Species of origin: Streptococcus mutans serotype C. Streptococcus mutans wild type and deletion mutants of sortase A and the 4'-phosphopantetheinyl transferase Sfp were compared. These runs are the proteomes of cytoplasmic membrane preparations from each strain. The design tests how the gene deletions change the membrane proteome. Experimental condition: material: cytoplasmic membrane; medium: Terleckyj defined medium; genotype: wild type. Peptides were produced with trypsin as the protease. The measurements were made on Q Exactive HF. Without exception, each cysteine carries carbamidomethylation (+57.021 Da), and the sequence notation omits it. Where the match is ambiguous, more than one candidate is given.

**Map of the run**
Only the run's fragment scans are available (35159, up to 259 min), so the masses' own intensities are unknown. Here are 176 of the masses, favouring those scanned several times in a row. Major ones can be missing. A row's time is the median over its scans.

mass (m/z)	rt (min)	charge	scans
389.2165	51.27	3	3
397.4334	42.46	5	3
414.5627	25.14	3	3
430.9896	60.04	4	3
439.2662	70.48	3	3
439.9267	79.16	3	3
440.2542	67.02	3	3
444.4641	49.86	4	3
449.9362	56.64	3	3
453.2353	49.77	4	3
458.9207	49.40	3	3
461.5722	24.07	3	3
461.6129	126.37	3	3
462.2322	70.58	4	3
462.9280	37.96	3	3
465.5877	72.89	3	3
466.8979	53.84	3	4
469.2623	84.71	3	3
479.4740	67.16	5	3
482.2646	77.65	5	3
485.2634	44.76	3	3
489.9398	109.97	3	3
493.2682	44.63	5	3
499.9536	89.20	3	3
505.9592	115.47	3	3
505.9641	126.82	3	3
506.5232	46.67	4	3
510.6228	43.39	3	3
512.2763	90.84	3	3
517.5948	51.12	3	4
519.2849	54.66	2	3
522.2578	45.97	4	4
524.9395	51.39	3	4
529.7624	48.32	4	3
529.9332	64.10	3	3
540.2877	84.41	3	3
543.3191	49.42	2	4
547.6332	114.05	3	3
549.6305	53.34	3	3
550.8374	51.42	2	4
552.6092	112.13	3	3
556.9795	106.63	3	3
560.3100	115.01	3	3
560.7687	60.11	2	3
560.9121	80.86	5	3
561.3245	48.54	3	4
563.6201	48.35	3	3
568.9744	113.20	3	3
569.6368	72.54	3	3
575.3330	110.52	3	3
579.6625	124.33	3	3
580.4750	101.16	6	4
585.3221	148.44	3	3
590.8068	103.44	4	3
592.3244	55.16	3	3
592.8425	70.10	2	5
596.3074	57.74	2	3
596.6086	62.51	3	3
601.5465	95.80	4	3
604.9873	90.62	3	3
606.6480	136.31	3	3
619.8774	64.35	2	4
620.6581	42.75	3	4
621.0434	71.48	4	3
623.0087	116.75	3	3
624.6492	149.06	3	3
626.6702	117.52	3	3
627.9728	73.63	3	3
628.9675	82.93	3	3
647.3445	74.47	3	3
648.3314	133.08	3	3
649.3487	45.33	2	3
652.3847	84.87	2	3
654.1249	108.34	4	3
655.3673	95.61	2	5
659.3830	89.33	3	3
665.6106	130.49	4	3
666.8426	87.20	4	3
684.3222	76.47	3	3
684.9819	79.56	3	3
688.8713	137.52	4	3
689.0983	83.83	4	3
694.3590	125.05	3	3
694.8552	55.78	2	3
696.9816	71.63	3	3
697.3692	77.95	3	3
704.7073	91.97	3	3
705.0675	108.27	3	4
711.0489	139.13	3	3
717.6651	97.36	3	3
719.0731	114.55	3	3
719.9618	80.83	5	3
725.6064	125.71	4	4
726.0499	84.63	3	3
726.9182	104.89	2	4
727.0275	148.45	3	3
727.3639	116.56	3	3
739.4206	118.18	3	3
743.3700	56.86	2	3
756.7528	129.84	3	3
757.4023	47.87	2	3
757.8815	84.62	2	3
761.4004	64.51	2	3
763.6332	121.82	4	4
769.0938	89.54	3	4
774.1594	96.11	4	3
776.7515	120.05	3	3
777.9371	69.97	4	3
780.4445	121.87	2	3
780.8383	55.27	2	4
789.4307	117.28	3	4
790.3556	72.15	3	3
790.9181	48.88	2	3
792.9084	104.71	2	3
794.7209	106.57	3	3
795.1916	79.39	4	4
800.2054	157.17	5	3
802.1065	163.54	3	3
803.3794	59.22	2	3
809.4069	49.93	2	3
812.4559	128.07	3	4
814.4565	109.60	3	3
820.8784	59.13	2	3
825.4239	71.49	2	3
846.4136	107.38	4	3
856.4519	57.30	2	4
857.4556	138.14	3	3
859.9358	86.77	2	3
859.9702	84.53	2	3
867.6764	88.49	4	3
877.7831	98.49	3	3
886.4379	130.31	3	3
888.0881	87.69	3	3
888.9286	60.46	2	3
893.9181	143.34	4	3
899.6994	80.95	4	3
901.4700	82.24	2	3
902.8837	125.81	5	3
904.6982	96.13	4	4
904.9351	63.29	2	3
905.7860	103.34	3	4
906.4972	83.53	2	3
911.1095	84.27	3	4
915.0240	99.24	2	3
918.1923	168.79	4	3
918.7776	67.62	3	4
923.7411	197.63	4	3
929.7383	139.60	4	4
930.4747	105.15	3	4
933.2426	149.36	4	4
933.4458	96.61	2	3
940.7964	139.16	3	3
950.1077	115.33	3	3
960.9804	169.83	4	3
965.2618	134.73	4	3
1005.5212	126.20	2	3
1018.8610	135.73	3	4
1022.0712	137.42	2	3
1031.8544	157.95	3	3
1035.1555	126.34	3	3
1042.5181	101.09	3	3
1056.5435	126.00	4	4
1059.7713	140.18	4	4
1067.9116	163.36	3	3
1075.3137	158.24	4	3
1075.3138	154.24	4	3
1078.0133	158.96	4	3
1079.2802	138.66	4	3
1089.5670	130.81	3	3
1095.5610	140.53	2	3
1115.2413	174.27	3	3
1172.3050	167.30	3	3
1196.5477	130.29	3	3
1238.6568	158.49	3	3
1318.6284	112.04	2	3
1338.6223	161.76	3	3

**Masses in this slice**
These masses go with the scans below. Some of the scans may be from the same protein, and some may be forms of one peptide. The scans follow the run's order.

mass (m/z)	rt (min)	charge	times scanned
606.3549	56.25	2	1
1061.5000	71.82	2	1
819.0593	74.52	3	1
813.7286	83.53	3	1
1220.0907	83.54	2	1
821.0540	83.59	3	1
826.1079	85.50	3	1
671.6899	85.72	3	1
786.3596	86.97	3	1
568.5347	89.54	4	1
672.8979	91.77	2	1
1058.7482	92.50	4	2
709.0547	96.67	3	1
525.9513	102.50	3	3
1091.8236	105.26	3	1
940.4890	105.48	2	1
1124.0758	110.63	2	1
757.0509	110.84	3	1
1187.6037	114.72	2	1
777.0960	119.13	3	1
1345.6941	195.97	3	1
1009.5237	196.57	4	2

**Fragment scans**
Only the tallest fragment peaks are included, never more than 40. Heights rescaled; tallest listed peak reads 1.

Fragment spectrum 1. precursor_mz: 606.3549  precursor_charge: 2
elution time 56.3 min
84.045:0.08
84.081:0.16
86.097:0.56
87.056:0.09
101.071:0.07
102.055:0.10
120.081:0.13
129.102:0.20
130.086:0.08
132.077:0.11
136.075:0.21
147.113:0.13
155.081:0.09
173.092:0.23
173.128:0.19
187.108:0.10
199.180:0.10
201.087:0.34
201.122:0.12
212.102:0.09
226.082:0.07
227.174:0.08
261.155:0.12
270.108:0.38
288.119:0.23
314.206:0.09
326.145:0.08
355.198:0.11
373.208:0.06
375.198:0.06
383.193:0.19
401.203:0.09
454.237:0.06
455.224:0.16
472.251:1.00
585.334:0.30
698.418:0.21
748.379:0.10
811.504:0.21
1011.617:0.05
Fragment ions: 84.045 is imm. E-H2O; 84.081 is imm. K-NH3; 86.097 is imm. L/I; 87.056 is imm. N; 102.055 is imm. E; 129.102 is y1-H2O; 130.086 is y1-NH3; 147.113 is y1; 173.092 is a2; 173.128 is int SI-CO; 199.180 is int II-CO; 201.087 is b2; 201.122 is int SI; 212.102 is int PN; 227.174 is int II; 261.155 is y2; 270.108 is b3-H2O; 288.119 is b3; 314.206 is int SII; 326.145 is int PNN; 373.208 is a4; 375.198 is y3; 383.193 is b4-H2O; 401.203 is b4; 454.237 is y4-H2O; 455.224 is y4-NH3; 472.251 is y4; 585.334 is y5; 698.418 is y6; 811.504 is y7; 1011.617 is y9
Top hit: AESIIILPNNK
Match probability: 99%

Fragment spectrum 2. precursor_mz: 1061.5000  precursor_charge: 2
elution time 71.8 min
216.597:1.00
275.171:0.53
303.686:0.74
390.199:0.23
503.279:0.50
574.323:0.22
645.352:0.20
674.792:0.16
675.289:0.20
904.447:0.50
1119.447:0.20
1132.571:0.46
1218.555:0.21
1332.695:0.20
Fragment ions: 275.171 is y3; 390.199 is y4; 503.279 is y5; 574.323 is y6; 645.352 is y7; 675.289 is b6; 904.447 is y9; 1132.571 is y11; 1218.555 is b11; 1332.695 is y13
Top hit: KSENTDDTVEVMQAALDGAK
Match probability: 90%

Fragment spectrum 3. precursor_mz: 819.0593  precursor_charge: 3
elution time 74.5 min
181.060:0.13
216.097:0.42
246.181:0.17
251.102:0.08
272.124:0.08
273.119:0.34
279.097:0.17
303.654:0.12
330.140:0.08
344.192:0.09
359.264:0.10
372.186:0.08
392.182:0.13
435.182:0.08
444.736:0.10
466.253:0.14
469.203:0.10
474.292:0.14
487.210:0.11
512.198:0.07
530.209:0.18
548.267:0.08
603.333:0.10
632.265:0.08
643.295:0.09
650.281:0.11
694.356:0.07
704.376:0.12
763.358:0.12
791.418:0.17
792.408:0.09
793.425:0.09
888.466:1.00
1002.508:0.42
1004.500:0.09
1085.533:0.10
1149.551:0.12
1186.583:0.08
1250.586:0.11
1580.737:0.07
Fragment ions: 216.097 is b2; 246.181 is y2; 251.102 is int DY-CO; 272.124 is int GVD; 273.119 is b3; 279.097 is int DY; 330.140 is int SGGQ; 344.192 is a4; 359.264 is y3; 372.186 is b4; 392.182 is int DYI; 444.736 is y8^2+; 469.203 is b5-H2O; 474.292 is y4; 487.210 is b5; 530.209 is int PSTED; 603.333 is y5; 632.265 is b6-H2O; 643.295 is int PSTEDI; 650.281 is b6; 704.376 is y6; 763.358 is b7; 791.418 is y7; 888.466 is y8; 1002.508 is y9; 1149.551 is y10; 1250.586 is y11
Top hit: SQGVDYIISGGQTM(ox)NPSTEDIVK
Match probability: 99%

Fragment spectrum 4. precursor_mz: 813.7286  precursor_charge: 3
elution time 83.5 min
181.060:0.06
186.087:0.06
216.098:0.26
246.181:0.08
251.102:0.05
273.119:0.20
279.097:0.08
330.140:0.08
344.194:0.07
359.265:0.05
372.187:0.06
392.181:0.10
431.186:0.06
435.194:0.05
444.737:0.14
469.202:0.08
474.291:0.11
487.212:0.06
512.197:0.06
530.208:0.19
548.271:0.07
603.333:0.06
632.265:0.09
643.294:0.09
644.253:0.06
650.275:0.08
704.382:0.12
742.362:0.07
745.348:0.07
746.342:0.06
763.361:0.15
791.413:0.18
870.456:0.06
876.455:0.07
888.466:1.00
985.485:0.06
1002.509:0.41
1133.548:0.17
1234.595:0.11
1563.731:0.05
Relative to scan 3, this peptide measures about 15.99 Da lighter. Shared peaks include scan 3's y3, y4, y5, y6, y7, y8, y8^2+ and y9. Moved by the same mass: that scan's y10 to 1133.548, y11 to 1234.595.
Fragment ions: 186.087 is int QG; 216.098 is b2; 246.181 is y2; 251.102 is int DY-CO; 273.119 is b3; 279.097 is int DY; 330.140 is int SGGQ; 344.194 is a4; 359.265 is y3; 372.187 is b4; 392.181 is int DYI; 444.737 is y8^2+; 469.202 is b5-H2O; 474.291 is y4; 487.212 is b5; 530.208 is int PSTED; 603.333 is y5; 632.265 is b6-H2O; 643.294 is int PSTEDI; 650.275 is b6; 704.382 is y6; 745.348 is b7-H2O; 746.342 is b7-NH3; 763.361 is b7; 791.413 is y7; 870.456 is y8-H2O; 888.466 is y8; 985.485 is y9-NH3; 1002.509 is y9; 1133.548 is y10; 1234.595 is y11; 1563.731 is y15
Top hit: SQGVDYIISGGQTMNPSTEDIVK
Match probability: 99%

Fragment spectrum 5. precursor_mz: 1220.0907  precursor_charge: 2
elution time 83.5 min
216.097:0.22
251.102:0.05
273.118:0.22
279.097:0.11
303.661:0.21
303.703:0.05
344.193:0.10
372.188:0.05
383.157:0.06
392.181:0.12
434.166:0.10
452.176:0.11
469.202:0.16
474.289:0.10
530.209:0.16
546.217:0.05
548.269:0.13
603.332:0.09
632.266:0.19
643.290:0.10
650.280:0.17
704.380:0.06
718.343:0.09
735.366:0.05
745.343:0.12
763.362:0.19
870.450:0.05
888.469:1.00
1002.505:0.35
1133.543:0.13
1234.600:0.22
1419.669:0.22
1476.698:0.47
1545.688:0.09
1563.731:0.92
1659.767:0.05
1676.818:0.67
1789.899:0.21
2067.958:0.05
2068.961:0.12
The same neutral mass as scan 4, at another charge and at about the same time. The peaks in common include scan 4's y4, y5, y6, y8, y9, y10, y11 and y15.
Fragment ions: 216.097 is b2; 251.102 is int DY-CO; 273.118 is b3; 279.097 is int DY; 344.193 is a4; 372.188 is b4; 392.181 is int DYI; 469.202 is b5-H2O; 474.289 is y4; 530.209 is int PSTED; 603.332 is y5; 632.266 is b6-H2O; 643.290 is int PSTEDI; 650.280 is b6; 704.380 is y6; 735.366 is a7; 745.343 is b7-H2O; 763.362 is b7; 870.450 is y8-H2O; 888.469 is y8; 1002.505 is y9; 1133.543 is y10; 1234.600 is y11; 1419.669 is y13; 1476.698 is y14; 1563.731 is y15; 1659.767 is y16-NH3; 1676.818 is y16; 1789.899 is y17; 2067.958 is y19; 2068.961 is y19 isotope
Top hit: SQGVDYIISGGQTMNPSTEDIVK
Match probability: 99%

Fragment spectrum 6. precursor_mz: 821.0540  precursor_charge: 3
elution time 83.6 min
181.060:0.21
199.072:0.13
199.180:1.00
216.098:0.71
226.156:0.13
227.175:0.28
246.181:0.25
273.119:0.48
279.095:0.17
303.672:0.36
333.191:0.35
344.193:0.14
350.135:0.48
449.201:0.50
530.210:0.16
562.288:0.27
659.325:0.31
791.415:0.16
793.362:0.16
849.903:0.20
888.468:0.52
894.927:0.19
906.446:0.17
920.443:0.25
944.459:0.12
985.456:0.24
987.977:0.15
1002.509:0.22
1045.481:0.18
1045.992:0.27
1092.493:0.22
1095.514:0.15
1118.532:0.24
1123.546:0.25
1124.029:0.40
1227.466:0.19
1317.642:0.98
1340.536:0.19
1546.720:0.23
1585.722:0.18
Fragment ions: none
Top hit: no reliable match

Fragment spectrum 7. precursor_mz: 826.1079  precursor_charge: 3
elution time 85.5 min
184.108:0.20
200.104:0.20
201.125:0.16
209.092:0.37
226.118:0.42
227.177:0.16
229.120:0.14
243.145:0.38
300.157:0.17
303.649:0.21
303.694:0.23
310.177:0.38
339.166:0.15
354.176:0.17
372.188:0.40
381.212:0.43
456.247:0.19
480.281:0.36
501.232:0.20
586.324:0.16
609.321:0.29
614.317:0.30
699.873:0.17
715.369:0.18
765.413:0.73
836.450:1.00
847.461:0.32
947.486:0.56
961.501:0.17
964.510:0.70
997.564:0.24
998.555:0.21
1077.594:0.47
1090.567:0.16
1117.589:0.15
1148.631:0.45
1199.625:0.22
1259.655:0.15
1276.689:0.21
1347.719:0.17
Fragment ions: 200.104 is int AQ; 201.125 is int DL-CO; 226.118 is b2-NH3; 229.120 is int DL; 243.145 is b2; 300.157 is int DLA; 310.177 is y2; 354.176 is b3-H2O; 372.188 is b3; 381.212 is y3; 480.281 is y4; 501.232 is b4; 586.324 is a5; 609.321 is y5; 614.317 is b5; 699.873 is b13^2+; 715.369 is b6; 765.413 is y7; 836.450 is y8; 947.486 is y9-NH3; 964.510 is y9; 1077.594 is y10; 1148.631 is y11; 1199.625 is b11; 1259.655 is y12-NH3; 1276.689 is y12; 1347.719 is y13
Top hit: NKEELTGKDLAQALQAGVEVAYK at M+1
Match probability: 99%

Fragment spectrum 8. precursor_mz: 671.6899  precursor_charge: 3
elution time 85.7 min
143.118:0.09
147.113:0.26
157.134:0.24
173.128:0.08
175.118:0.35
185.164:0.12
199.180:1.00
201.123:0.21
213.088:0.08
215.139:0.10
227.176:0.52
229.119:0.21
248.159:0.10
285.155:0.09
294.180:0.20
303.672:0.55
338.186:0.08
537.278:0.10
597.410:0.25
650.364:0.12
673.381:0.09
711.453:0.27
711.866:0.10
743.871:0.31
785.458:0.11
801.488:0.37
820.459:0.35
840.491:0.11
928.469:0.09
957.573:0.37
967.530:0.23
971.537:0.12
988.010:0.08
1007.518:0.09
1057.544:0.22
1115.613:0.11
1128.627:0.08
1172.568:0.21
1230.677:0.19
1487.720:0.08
Fragment ions: 147.113 is y1; 199.180 is a2; 227.176 is b2; 294.180 is y2; 711.866 is y12-CH4SO^2+; 743.871 is y12^2+; 785.458 is y6
Top hit: ILVSNPDM(ox)DQVLHQLFK
Match probability: 90%
Probably mixed in: DKVGAAISEGIMENPVIIR/3 at m/z 671.37, with 175.118 is y1; 597.410 is y5; 711.453 is y6; 840.491 is y7; 928.469 is b10; 971.537 is y8

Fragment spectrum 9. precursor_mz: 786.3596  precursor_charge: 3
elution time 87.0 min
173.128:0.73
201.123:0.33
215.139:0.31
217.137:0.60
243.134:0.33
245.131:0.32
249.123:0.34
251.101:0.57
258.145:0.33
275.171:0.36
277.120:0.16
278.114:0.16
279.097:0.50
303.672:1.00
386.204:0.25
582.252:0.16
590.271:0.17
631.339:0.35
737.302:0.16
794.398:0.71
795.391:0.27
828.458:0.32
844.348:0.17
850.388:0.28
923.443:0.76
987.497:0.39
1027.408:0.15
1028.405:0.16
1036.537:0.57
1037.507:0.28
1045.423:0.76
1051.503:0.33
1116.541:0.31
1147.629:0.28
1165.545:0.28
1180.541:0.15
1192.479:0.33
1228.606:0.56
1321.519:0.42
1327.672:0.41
Fragment ions: 173.128 is a2; 201.123 is b2; 215.139 is int IE-CO; 243.134 is int IE; 249.123 is int FE-CO; 258.145 is y2-NH3; 275.171 is y2; 277.120 is int FE; 278.114 is int YN; 386.204 is y3-H2O; 582.252 is b5; 631.339 is y5; 794.398 is y6; 844.348 is b7; 923.443 is y7; 1027.408 is b9-H2O; 1028.405 is b9-NH3; 1036.537 is y8; 1045.423 is b9; 1192.479 is b10; 1321.519 is b11
Top hit: SIEDHFDSNFELEYNLEQK
Match probability: 99%

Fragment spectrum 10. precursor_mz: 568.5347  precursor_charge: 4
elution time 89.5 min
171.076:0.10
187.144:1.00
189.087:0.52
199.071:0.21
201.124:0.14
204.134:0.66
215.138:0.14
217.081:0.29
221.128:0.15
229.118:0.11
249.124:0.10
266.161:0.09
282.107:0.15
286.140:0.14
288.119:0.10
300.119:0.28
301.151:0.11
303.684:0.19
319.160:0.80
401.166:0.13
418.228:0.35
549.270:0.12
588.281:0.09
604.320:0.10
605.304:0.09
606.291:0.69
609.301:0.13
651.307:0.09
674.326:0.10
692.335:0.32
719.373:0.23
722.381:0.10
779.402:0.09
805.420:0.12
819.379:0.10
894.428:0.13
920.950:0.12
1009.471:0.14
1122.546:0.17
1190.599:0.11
Fragment ions: 187.144 is int TI-CO; 189.087 is a2; 199.071 is b2-H2O; 201.124 is int ID-CO; 204.134 is y2; 215.138 is int TI; 217.081 is b2; 229.118 is int ID; 266.161 is int HK; 286.140 is int IDG; 300.119 is b3-H2O; 301.151 is y3-H2O; 319.160 is y3; 401.166 is int DGLD; 418.228 is y4; 549.270 is y5; 605.304 is b11^2+; 606.291 is y6; 719.373 is y7; 920.950 is y17^2+; 1190.599 is y11
Top hit: DTTIDGLDIHKDDILGMVN(deam)GK
Match probability: 99%

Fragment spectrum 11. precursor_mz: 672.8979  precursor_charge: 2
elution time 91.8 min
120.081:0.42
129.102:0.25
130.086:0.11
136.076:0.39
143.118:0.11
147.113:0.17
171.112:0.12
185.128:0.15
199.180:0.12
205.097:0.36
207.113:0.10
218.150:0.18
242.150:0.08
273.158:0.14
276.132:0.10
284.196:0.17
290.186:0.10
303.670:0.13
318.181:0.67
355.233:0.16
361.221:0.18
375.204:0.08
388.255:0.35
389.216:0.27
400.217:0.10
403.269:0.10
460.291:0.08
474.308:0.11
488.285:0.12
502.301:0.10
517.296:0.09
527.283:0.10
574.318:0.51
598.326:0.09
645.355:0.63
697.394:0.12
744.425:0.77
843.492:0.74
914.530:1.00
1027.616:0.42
Fragment ions: 120.081 is imm. F; 129.102 is y1-H2O; 130.086 is y1-NH3; 143.118 is int GI-CO; 147.113 is y1; 171.112 is int GI; 185.128 is int IA; 205.097 is b2; 218.150 is y2; 242.150 is int GLA; 284.196 is int GII; 290.186 is a3; 318.181 is b3; 355.233 is int GIIA; 388.255 is y4; 474.308 is a5; 502.301 is b5; 517.296 is y5; 574.318 is y6; 645.355 is y7; 744.425 is y8; 843.492 is y9; 914.530 is y10; 1027.616 is y11
Top hit: FGIIAVVAGEGLAK
Match probability: 99%

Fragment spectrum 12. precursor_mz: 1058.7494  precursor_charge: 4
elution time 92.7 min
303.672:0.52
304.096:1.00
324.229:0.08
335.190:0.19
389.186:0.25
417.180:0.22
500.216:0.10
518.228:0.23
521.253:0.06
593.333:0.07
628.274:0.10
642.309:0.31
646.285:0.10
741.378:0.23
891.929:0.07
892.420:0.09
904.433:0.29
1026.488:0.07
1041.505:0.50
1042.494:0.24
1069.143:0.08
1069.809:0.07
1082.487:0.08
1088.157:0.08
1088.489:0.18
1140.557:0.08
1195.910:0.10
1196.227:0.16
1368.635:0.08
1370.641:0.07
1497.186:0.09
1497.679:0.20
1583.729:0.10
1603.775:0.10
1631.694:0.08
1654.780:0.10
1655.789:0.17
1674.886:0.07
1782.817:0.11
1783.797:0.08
Fragment ions: none
Top hit: not identified

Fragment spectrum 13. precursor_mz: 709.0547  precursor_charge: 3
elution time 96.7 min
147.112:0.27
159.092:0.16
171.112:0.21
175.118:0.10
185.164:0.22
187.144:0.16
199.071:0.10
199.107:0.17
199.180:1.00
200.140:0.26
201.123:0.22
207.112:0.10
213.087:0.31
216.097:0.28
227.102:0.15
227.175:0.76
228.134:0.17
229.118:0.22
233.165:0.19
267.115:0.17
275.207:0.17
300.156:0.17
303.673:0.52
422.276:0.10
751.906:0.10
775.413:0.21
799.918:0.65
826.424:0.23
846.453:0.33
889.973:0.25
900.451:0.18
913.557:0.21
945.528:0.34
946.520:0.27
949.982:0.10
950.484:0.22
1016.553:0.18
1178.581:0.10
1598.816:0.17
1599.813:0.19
Against scan 8, this peptide measures about 112.09 Da heavier. Shared peaks include that scan's b2 and y1. Shifted by that mass, divided by the ion's charge: that scan's y12^2+ to 799.918 (y13^2+ here).
Fragment ions: 147.112 is y1; 199.180 is a2; 227.175 is b2; 275.207 is y2; 422.276 is y3; 799.918 is y13^2+; 900.451 is y15^2+; 913.557 is y7; 949.982 is y16^2+; 1598.816 is y13; 1599.813 is y13 isotope
Top hit: ILVSNPDMDQVLHQLFKK
Match probability: 90%

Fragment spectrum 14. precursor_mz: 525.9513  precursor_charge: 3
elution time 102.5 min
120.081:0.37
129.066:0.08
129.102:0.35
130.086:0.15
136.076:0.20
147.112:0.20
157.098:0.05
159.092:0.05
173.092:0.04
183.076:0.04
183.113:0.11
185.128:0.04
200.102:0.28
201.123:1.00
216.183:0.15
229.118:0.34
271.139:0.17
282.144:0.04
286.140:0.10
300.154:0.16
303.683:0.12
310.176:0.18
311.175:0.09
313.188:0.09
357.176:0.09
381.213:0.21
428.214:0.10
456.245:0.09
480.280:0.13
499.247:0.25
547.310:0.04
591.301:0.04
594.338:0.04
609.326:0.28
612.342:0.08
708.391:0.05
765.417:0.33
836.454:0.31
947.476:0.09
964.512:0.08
Fragment ions: 129.066 is int AG; 129.102 is y1-H2O; 130.086 is y1-NH3; 136.076 is imm. Y; 147.112 is y1; 157.098 is int GV; 185.128 is int LA; 200.102 is int AQ; 201.123 is a2; 229.118 is b2; 271.139 is int AQA; 282.144 is b3-H2O; 286.140 is int GVE; 300.154 is b3; 310.176 is y2; 313.188 is int LAQ; 357.176 is int AGVE; 381.213 is y3; 428.214 is b4; 480.280 is y4; 499.247 is b5; 609.326 is y5; 612.342 is b6; 708.391 is y6; 765.417 is y7; 836.454 is y8; 947.476 is y9-NH3; 964.512 is y9
Top hit: DLAQALQAGVEVAYK
Match probability: 99%

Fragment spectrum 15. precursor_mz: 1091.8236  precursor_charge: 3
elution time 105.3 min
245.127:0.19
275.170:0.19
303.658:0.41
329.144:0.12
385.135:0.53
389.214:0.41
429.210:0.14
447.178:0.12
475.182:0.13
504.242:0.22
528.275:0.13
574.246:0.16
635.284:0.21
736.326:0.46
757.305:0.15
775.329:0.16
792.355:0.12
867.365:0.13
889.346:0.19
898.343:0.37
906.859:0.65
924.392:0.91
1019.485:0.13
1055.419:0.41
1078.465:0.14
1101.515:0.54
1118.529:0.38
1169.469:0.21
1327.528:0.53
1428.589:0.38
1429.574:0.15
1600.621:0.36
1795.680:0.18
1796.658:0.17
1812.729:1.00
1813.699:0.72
Fragment ions: 245.127 is int FP; 275.170 is y3; 329.144 is b3; 385.135 is int PDGD; 389.214 is y4; 429.210 is int NSLN; 475.182 is b4-NH3; 504.242 is y5; 574.246 is b5-NH3; 635.284 is y6; 736.326 is y7; 775.329 is b7-NH3; 792.355 is b7; 867.365 is y8; 898.343 is y18-NH3^2+; 906.859 is y18^2+; 924.392 is y9; 1019.485 is b9; 1055.419 is y10; 1078.465 is y21^2+; 1101.515 is b10-NH3; 1118.529 is b10; 1169.469 is y11; 1327.528 is y13; 1428.589 is y14; 1600.621 is y16; 1795.680 is y18-NH3; 1812.729 is y18
Top hit: QAEYVNSLNVFPVPDGDTGTNMGMTMDNGAK
Match probability: 99%

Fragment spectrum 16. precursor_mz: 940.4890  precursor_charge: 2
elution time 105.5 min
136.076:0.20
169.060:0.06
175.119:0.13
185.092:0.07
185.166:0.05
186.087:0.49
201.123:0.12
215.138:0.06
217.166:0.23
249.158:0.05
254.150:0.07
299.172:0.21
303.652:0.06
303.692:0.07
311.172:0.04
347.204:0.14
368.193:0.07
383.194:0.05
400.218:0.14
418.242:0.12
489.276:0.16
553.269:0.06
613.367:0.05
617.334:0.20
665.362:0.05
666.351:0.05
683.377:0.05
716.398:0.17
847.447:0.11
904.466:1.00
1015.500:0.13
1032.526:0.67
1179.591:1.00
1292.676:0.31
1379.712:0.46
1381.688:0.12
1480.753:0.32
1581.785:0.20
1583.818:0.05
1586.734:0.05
Fragment ions: 169.060 is b2-NH3; 175.119 is y1; 186.087 is b2; 201.123 is int SL; 215.138 is int IT; 299.172 is b3; 347.204 is y3; 383.194 is b4-NH3; 400.218 is b4; 418.242 is y4; 489.276 is y5; 617.334 is y6; 683.377 is b7-H2O; 716.398 is y7; 847.447 is y8; 904.466 is y9; 1015.500 is y10-NH3; 1032.526 is y10; 1179.591 is y11; 1292.676 is y12; 1379.712 is y13; 1480.753 is y14; 1581.785 is y15
Top hit: ANITTSLFQGMVQAAATR
Match probability: 99%

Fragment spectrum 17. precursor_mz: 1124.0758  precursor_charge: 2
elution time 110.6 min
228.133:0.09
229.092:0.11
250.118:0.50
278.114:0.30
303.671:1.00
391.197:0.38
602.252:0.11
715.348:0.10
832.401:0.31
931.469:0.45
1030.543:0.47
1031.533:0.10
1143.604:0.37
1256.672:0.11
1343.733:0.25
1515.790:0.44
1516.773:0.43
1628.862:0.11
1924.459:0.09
Fragment ions: 228.133 is int LN; 229.092 is int NN; 250.118 is a2; 278.114 is b2; 391.197 is b3; 602.252 is b5-NH3; 715.348 is b6-NH3; 832.401 is y7; 931.469 is y8; 1030.543 is y9; 1143.604 is y10; 1343.733 is y12; 1515.790 is y14; 1628.862 is y15
Top hit: NYLNNLGDSLLVVNDDEIVK
Match probability: 90%

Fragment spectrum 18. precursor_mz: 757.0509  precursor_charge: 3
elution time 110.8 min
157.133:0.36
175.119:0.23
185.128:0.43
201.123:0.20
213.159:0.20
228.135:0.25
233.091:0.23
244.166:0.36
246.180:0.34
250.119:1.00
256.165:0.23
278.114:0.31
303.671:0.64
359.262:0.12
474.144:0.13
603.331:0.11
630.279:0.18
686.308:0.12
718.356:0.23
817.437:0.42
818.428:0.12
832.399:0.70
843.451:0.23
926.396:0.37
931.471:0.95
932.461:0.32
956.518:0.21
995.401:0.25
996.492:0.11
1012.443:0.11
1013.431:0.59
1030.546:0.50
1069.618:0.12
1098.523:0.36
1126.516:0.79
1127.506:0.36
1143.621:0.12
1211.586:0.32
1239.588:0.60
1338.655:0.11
Compared with scan 17, the neutral mass is about 21.99 Da heavier. Recurring here: scan 17's b2, y7, y8, y9 and y10.
Fragment ions: 201.123 is int SL; 213.159 is int LV; 228.135 is int LN; 246.180 is y2; 250.119 is a2; 278.114 is b2; 359.262 is y3; 474.144 is int NDDE; 603.331 is y5; 718.356 is y6; 832.399 is y7; 926.396 is b8; 931.471 is y8; 995.401 is b9-H2O; 1013.431 is b9; 1030.546 is y9; 1126.516 is b10; 1143.621 is y10; 1239.588 is b11; 1338.655 is b12
Top hit: NYLNNLGDSLLVVNDDEIVK with a sodium ion in place of a proton (+21.982 Da) (unlocalised)
Match probability: 90%

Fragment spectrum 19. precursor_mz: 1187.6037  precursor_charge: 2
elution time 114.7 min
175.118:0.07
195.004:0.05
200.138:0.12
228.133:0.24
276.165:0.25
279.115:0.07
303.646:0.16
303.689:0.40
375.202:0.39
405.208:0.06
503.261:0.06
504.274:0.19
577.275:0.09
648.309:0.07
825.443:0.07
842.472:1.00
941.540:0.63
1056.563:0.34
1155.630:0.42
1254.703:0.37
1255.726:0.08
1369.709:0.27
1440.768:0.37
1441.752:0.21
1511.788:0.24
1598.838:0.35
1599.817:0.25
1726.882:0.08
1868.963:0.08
Fragment ions: 175.118 is y1; 200.138 is a2; 228.133 is b2; 276.165 is y2; 279.115 is int FM; 375.202 is b3; 405.208 is y3; 504.274 is y4; 577.275 is b5; 648.309 is b6; 825.443 is y8-NH3; 842.472 is y8; 941.540 is y9; 1056.563 is y10; 1155.630 is y11; 1254.703 is y12; 1369.709 is y13; 1440.768 is y14; 1511.788 is y15; 1598.838 is y16; 1726.882 is y17; 1868.963 is y19
Top hit: NIFMAAQSAADVVDVPAAVVETR
Match probability: 99%

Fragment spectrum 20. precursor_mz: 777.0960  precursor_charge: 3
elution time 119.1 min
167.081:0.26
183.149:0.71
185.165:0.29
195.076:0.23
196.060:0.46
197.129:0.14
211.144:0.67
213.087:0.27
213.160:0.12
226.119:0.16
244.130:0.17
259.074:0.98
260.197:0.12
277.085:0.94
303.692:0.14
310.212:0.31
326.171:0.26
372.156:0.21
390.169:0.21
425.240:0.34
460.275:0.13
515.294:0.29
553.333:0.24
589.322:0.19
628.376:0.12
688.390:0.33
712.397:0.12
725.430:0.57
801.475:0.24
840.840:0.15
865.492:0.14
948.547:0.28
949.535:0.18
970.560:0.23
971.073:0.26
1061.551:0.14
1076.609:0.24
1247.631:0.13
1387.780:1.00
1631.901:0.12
Fragment ions: 183.149 is int LP-CO; 185.165 is int IV-CO; 211.144 is int LP; 213.087 is b2-CH4SO; 213.160 is int IV; 244.130 is int DK; 259.074 is b2-H2O; 260.197 is y2; 277.085 is b2; 310.212 is int PIV; 326.171 is b3-CH4SO; 372.156 is b3-H2O; 390.169 is b3; 425.240 is int PIVD; 460.275 is y4; 553.333 is int PIVDK; 589.322 is y5; 688.390 is y6; 801.475 is y7; 865.492 is y15^2+; 948.547 is y8; 970.560 is y17^2+; 1076.609 is y9; 1387.780 is y12
Top hit: EM(ox)LPIVDKPTIQFIVEEALK
Match probability: 99%

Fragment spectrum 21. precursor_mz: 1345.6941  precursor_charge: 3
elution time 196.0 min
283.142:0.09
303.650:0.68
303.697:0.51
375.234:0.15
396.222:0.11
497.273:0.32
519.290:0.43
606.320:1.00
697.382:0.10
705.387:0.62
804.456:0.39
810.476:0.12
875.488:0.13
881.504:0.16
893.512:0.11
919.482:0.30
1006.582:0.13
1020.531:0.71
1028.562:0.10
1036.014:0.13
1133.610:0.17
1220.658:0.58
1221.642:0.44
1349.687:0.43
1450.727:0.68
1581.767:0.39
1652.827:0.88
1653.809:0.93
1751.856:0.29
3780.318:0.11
Fragment ions: 375.234 is y3; 396.222 is int IPQG; 497.273 is b5; 519.290 is y5; 606.320 is y6; 705.387 is y7; 804.456 is y8; 893.512 is b9-H2O; 919.482 is y9; 1006.582 is b10-H2O; 1020.531 is y10; 1133.610 is y11; 1220.658 is y12; 1349.687 is y13; 1450.727 is y14; 1581.767 is y15; 1652.827 is y16; 1653.809 is y32-H2O^2+; 1751.856 is y17
Top hit: TIPQGLTSLLAFNAANSLEDNLVAMTESLTDVVSGSVTR
Match probability: 90%

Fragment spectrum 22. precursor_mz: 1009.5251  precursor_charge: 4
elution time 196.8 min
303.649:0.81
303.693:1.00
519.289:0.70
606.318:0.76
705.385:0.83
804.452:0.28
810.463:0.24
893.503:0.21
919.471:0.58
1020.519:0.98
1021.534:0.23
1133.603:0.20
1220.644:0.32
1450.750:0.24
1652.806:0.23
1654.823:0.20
Same neutral mass as scan 21, in a different charge state. Recurring here: that scan's y7, y8, y9, y10, y11, y12, y14 and y16.
Fragment ions: 519.289 is y5; 606.318 is y6; 705.385 is y7; 804.452 is y8; 893.503 is b9-H2O; 919.471 is y9; 1020.519 is y10; 1133.603 is y11; 1220.644 is y12; 1450.750 is y14; 1652.806 is y16
Top hit: TIPQGLTSLLAFNAANSLEDNLVAMTESLTDVVSGSVTR
Match probability: 90%

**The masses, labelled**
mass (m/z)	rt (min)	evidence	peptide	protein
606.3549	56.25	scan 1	AESIIILPNNK	DAK2 domain-containing protein (A0AAX1K0X4)
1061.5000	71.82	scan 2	KSENTDDTVEVMQAALDGAK	DAK2 domain-containing protein (A0AAX1K0X4)
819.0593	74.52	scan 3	SQGVDYIISGGQTM(ox)NPSTEDIVK	DAK2 domain-containing protein (A0AAX1K0X4)
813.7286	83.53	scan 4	SQGVDYIISGGQTMNPSTEDIVK	DAK2 domain-containing protein (A0AAX1K0X4)
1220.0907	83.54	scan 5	SQGVDYIISGGQTMNPSTEDIVK	DAK2 domain-containing protein (A0AAX1K0X4)
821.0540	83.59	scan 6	no label	-
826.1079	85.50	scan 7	NKEELTGKDLAQALQAGVEVAYK at M+1	DAK2 domain-containing protein (A0AAX1K0X4)
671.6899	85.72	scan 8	ILVSNPDM(ox)DQVLHQLFK	DAK2 domain-containing protein (A0AAX1K0X4)
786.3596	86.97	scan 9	SIEDHFDSNFELEYNLEQK	gluA
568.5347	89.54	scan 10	DTTIDGLDIHKDDILGMVN(deam)GK	DAK2 domain-containing protein (A0AAX1K0X4)
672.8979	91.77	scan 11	FGIIAVVAGEGLAK	DAK2 domain-containing protein (A0AAX1K0X4)
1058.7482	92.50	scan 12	no label	-
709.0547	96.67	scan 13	ILVSNPDMDQVLHQLFKK	DAK2 domain-containing protein (A0AAX1K0X4)
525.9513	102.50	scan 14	DLAQALQAGVEVAYK	DAK2 domain-containing protein (A0AAX1K0X4)
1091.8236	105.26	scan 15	QAEYVNSLNVFPVPDGDTGTNMGMTMDNGAK	DAK2 domain-containing protein (A0AAX1K0X4)
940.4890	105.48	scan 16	ANITTSLFQGMVQAAATR	DAK2 domain-containing protein (A0AAX1K0X4)
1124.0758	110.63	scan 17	NYLNNLGDSLLVVNDDEIVK	DAK2 domain-containing protein (A0AAX1K0X4)
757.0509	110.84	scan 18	NYLNNLGDSLLVVNDDEIVK with a sodium ion in place of a proton (+21.982 Da) (unlocalised)	DAK2 domain-containing protein (A0AAX1K0X4)
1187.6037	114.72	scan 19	NIFMAAQSAADVVDVPAAVVETR	DAK2 domain-containing protein (A0AAX1K0X4)
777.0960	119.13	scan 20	EM(ox)LPIVDKPTIQFIVEEALK	gluA
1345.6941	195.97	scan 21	TIPQGLTSLLAFNAANSLEDNLVAMTESLTDVVSGSVTR	DAK2 domain-containing protein (A0AAX1K0X4)
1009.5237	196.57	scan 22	TIPQGLTSLLAFNAANSLEDNLVAMTESLTDVVSGSVTR	DAK2 domain-containing protein (A0AAX1K0X4)

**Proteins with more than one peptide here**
- Scans 1, 2, 3, 4, 5, 7, 8, 10, 11, 13, 14, 15, 16, 17, 18, 19, 21 and 22: 14 peptides of DAK2 domain-containing protein (IGS65_006665, A0AAX1K0X4). These scans cover residues 2-19, 23-53, 99-121, 145-164, 268-287, 340-353, 357-379, 386-458 and 462-500 of its 555 residues.
- Scans 9 and 20: 2 peptides of UTP--glucose-1-phosphate uridylyltransferase (gluA, O66123). These scans cover residues 30-49 and 65-83 of its 306 residues.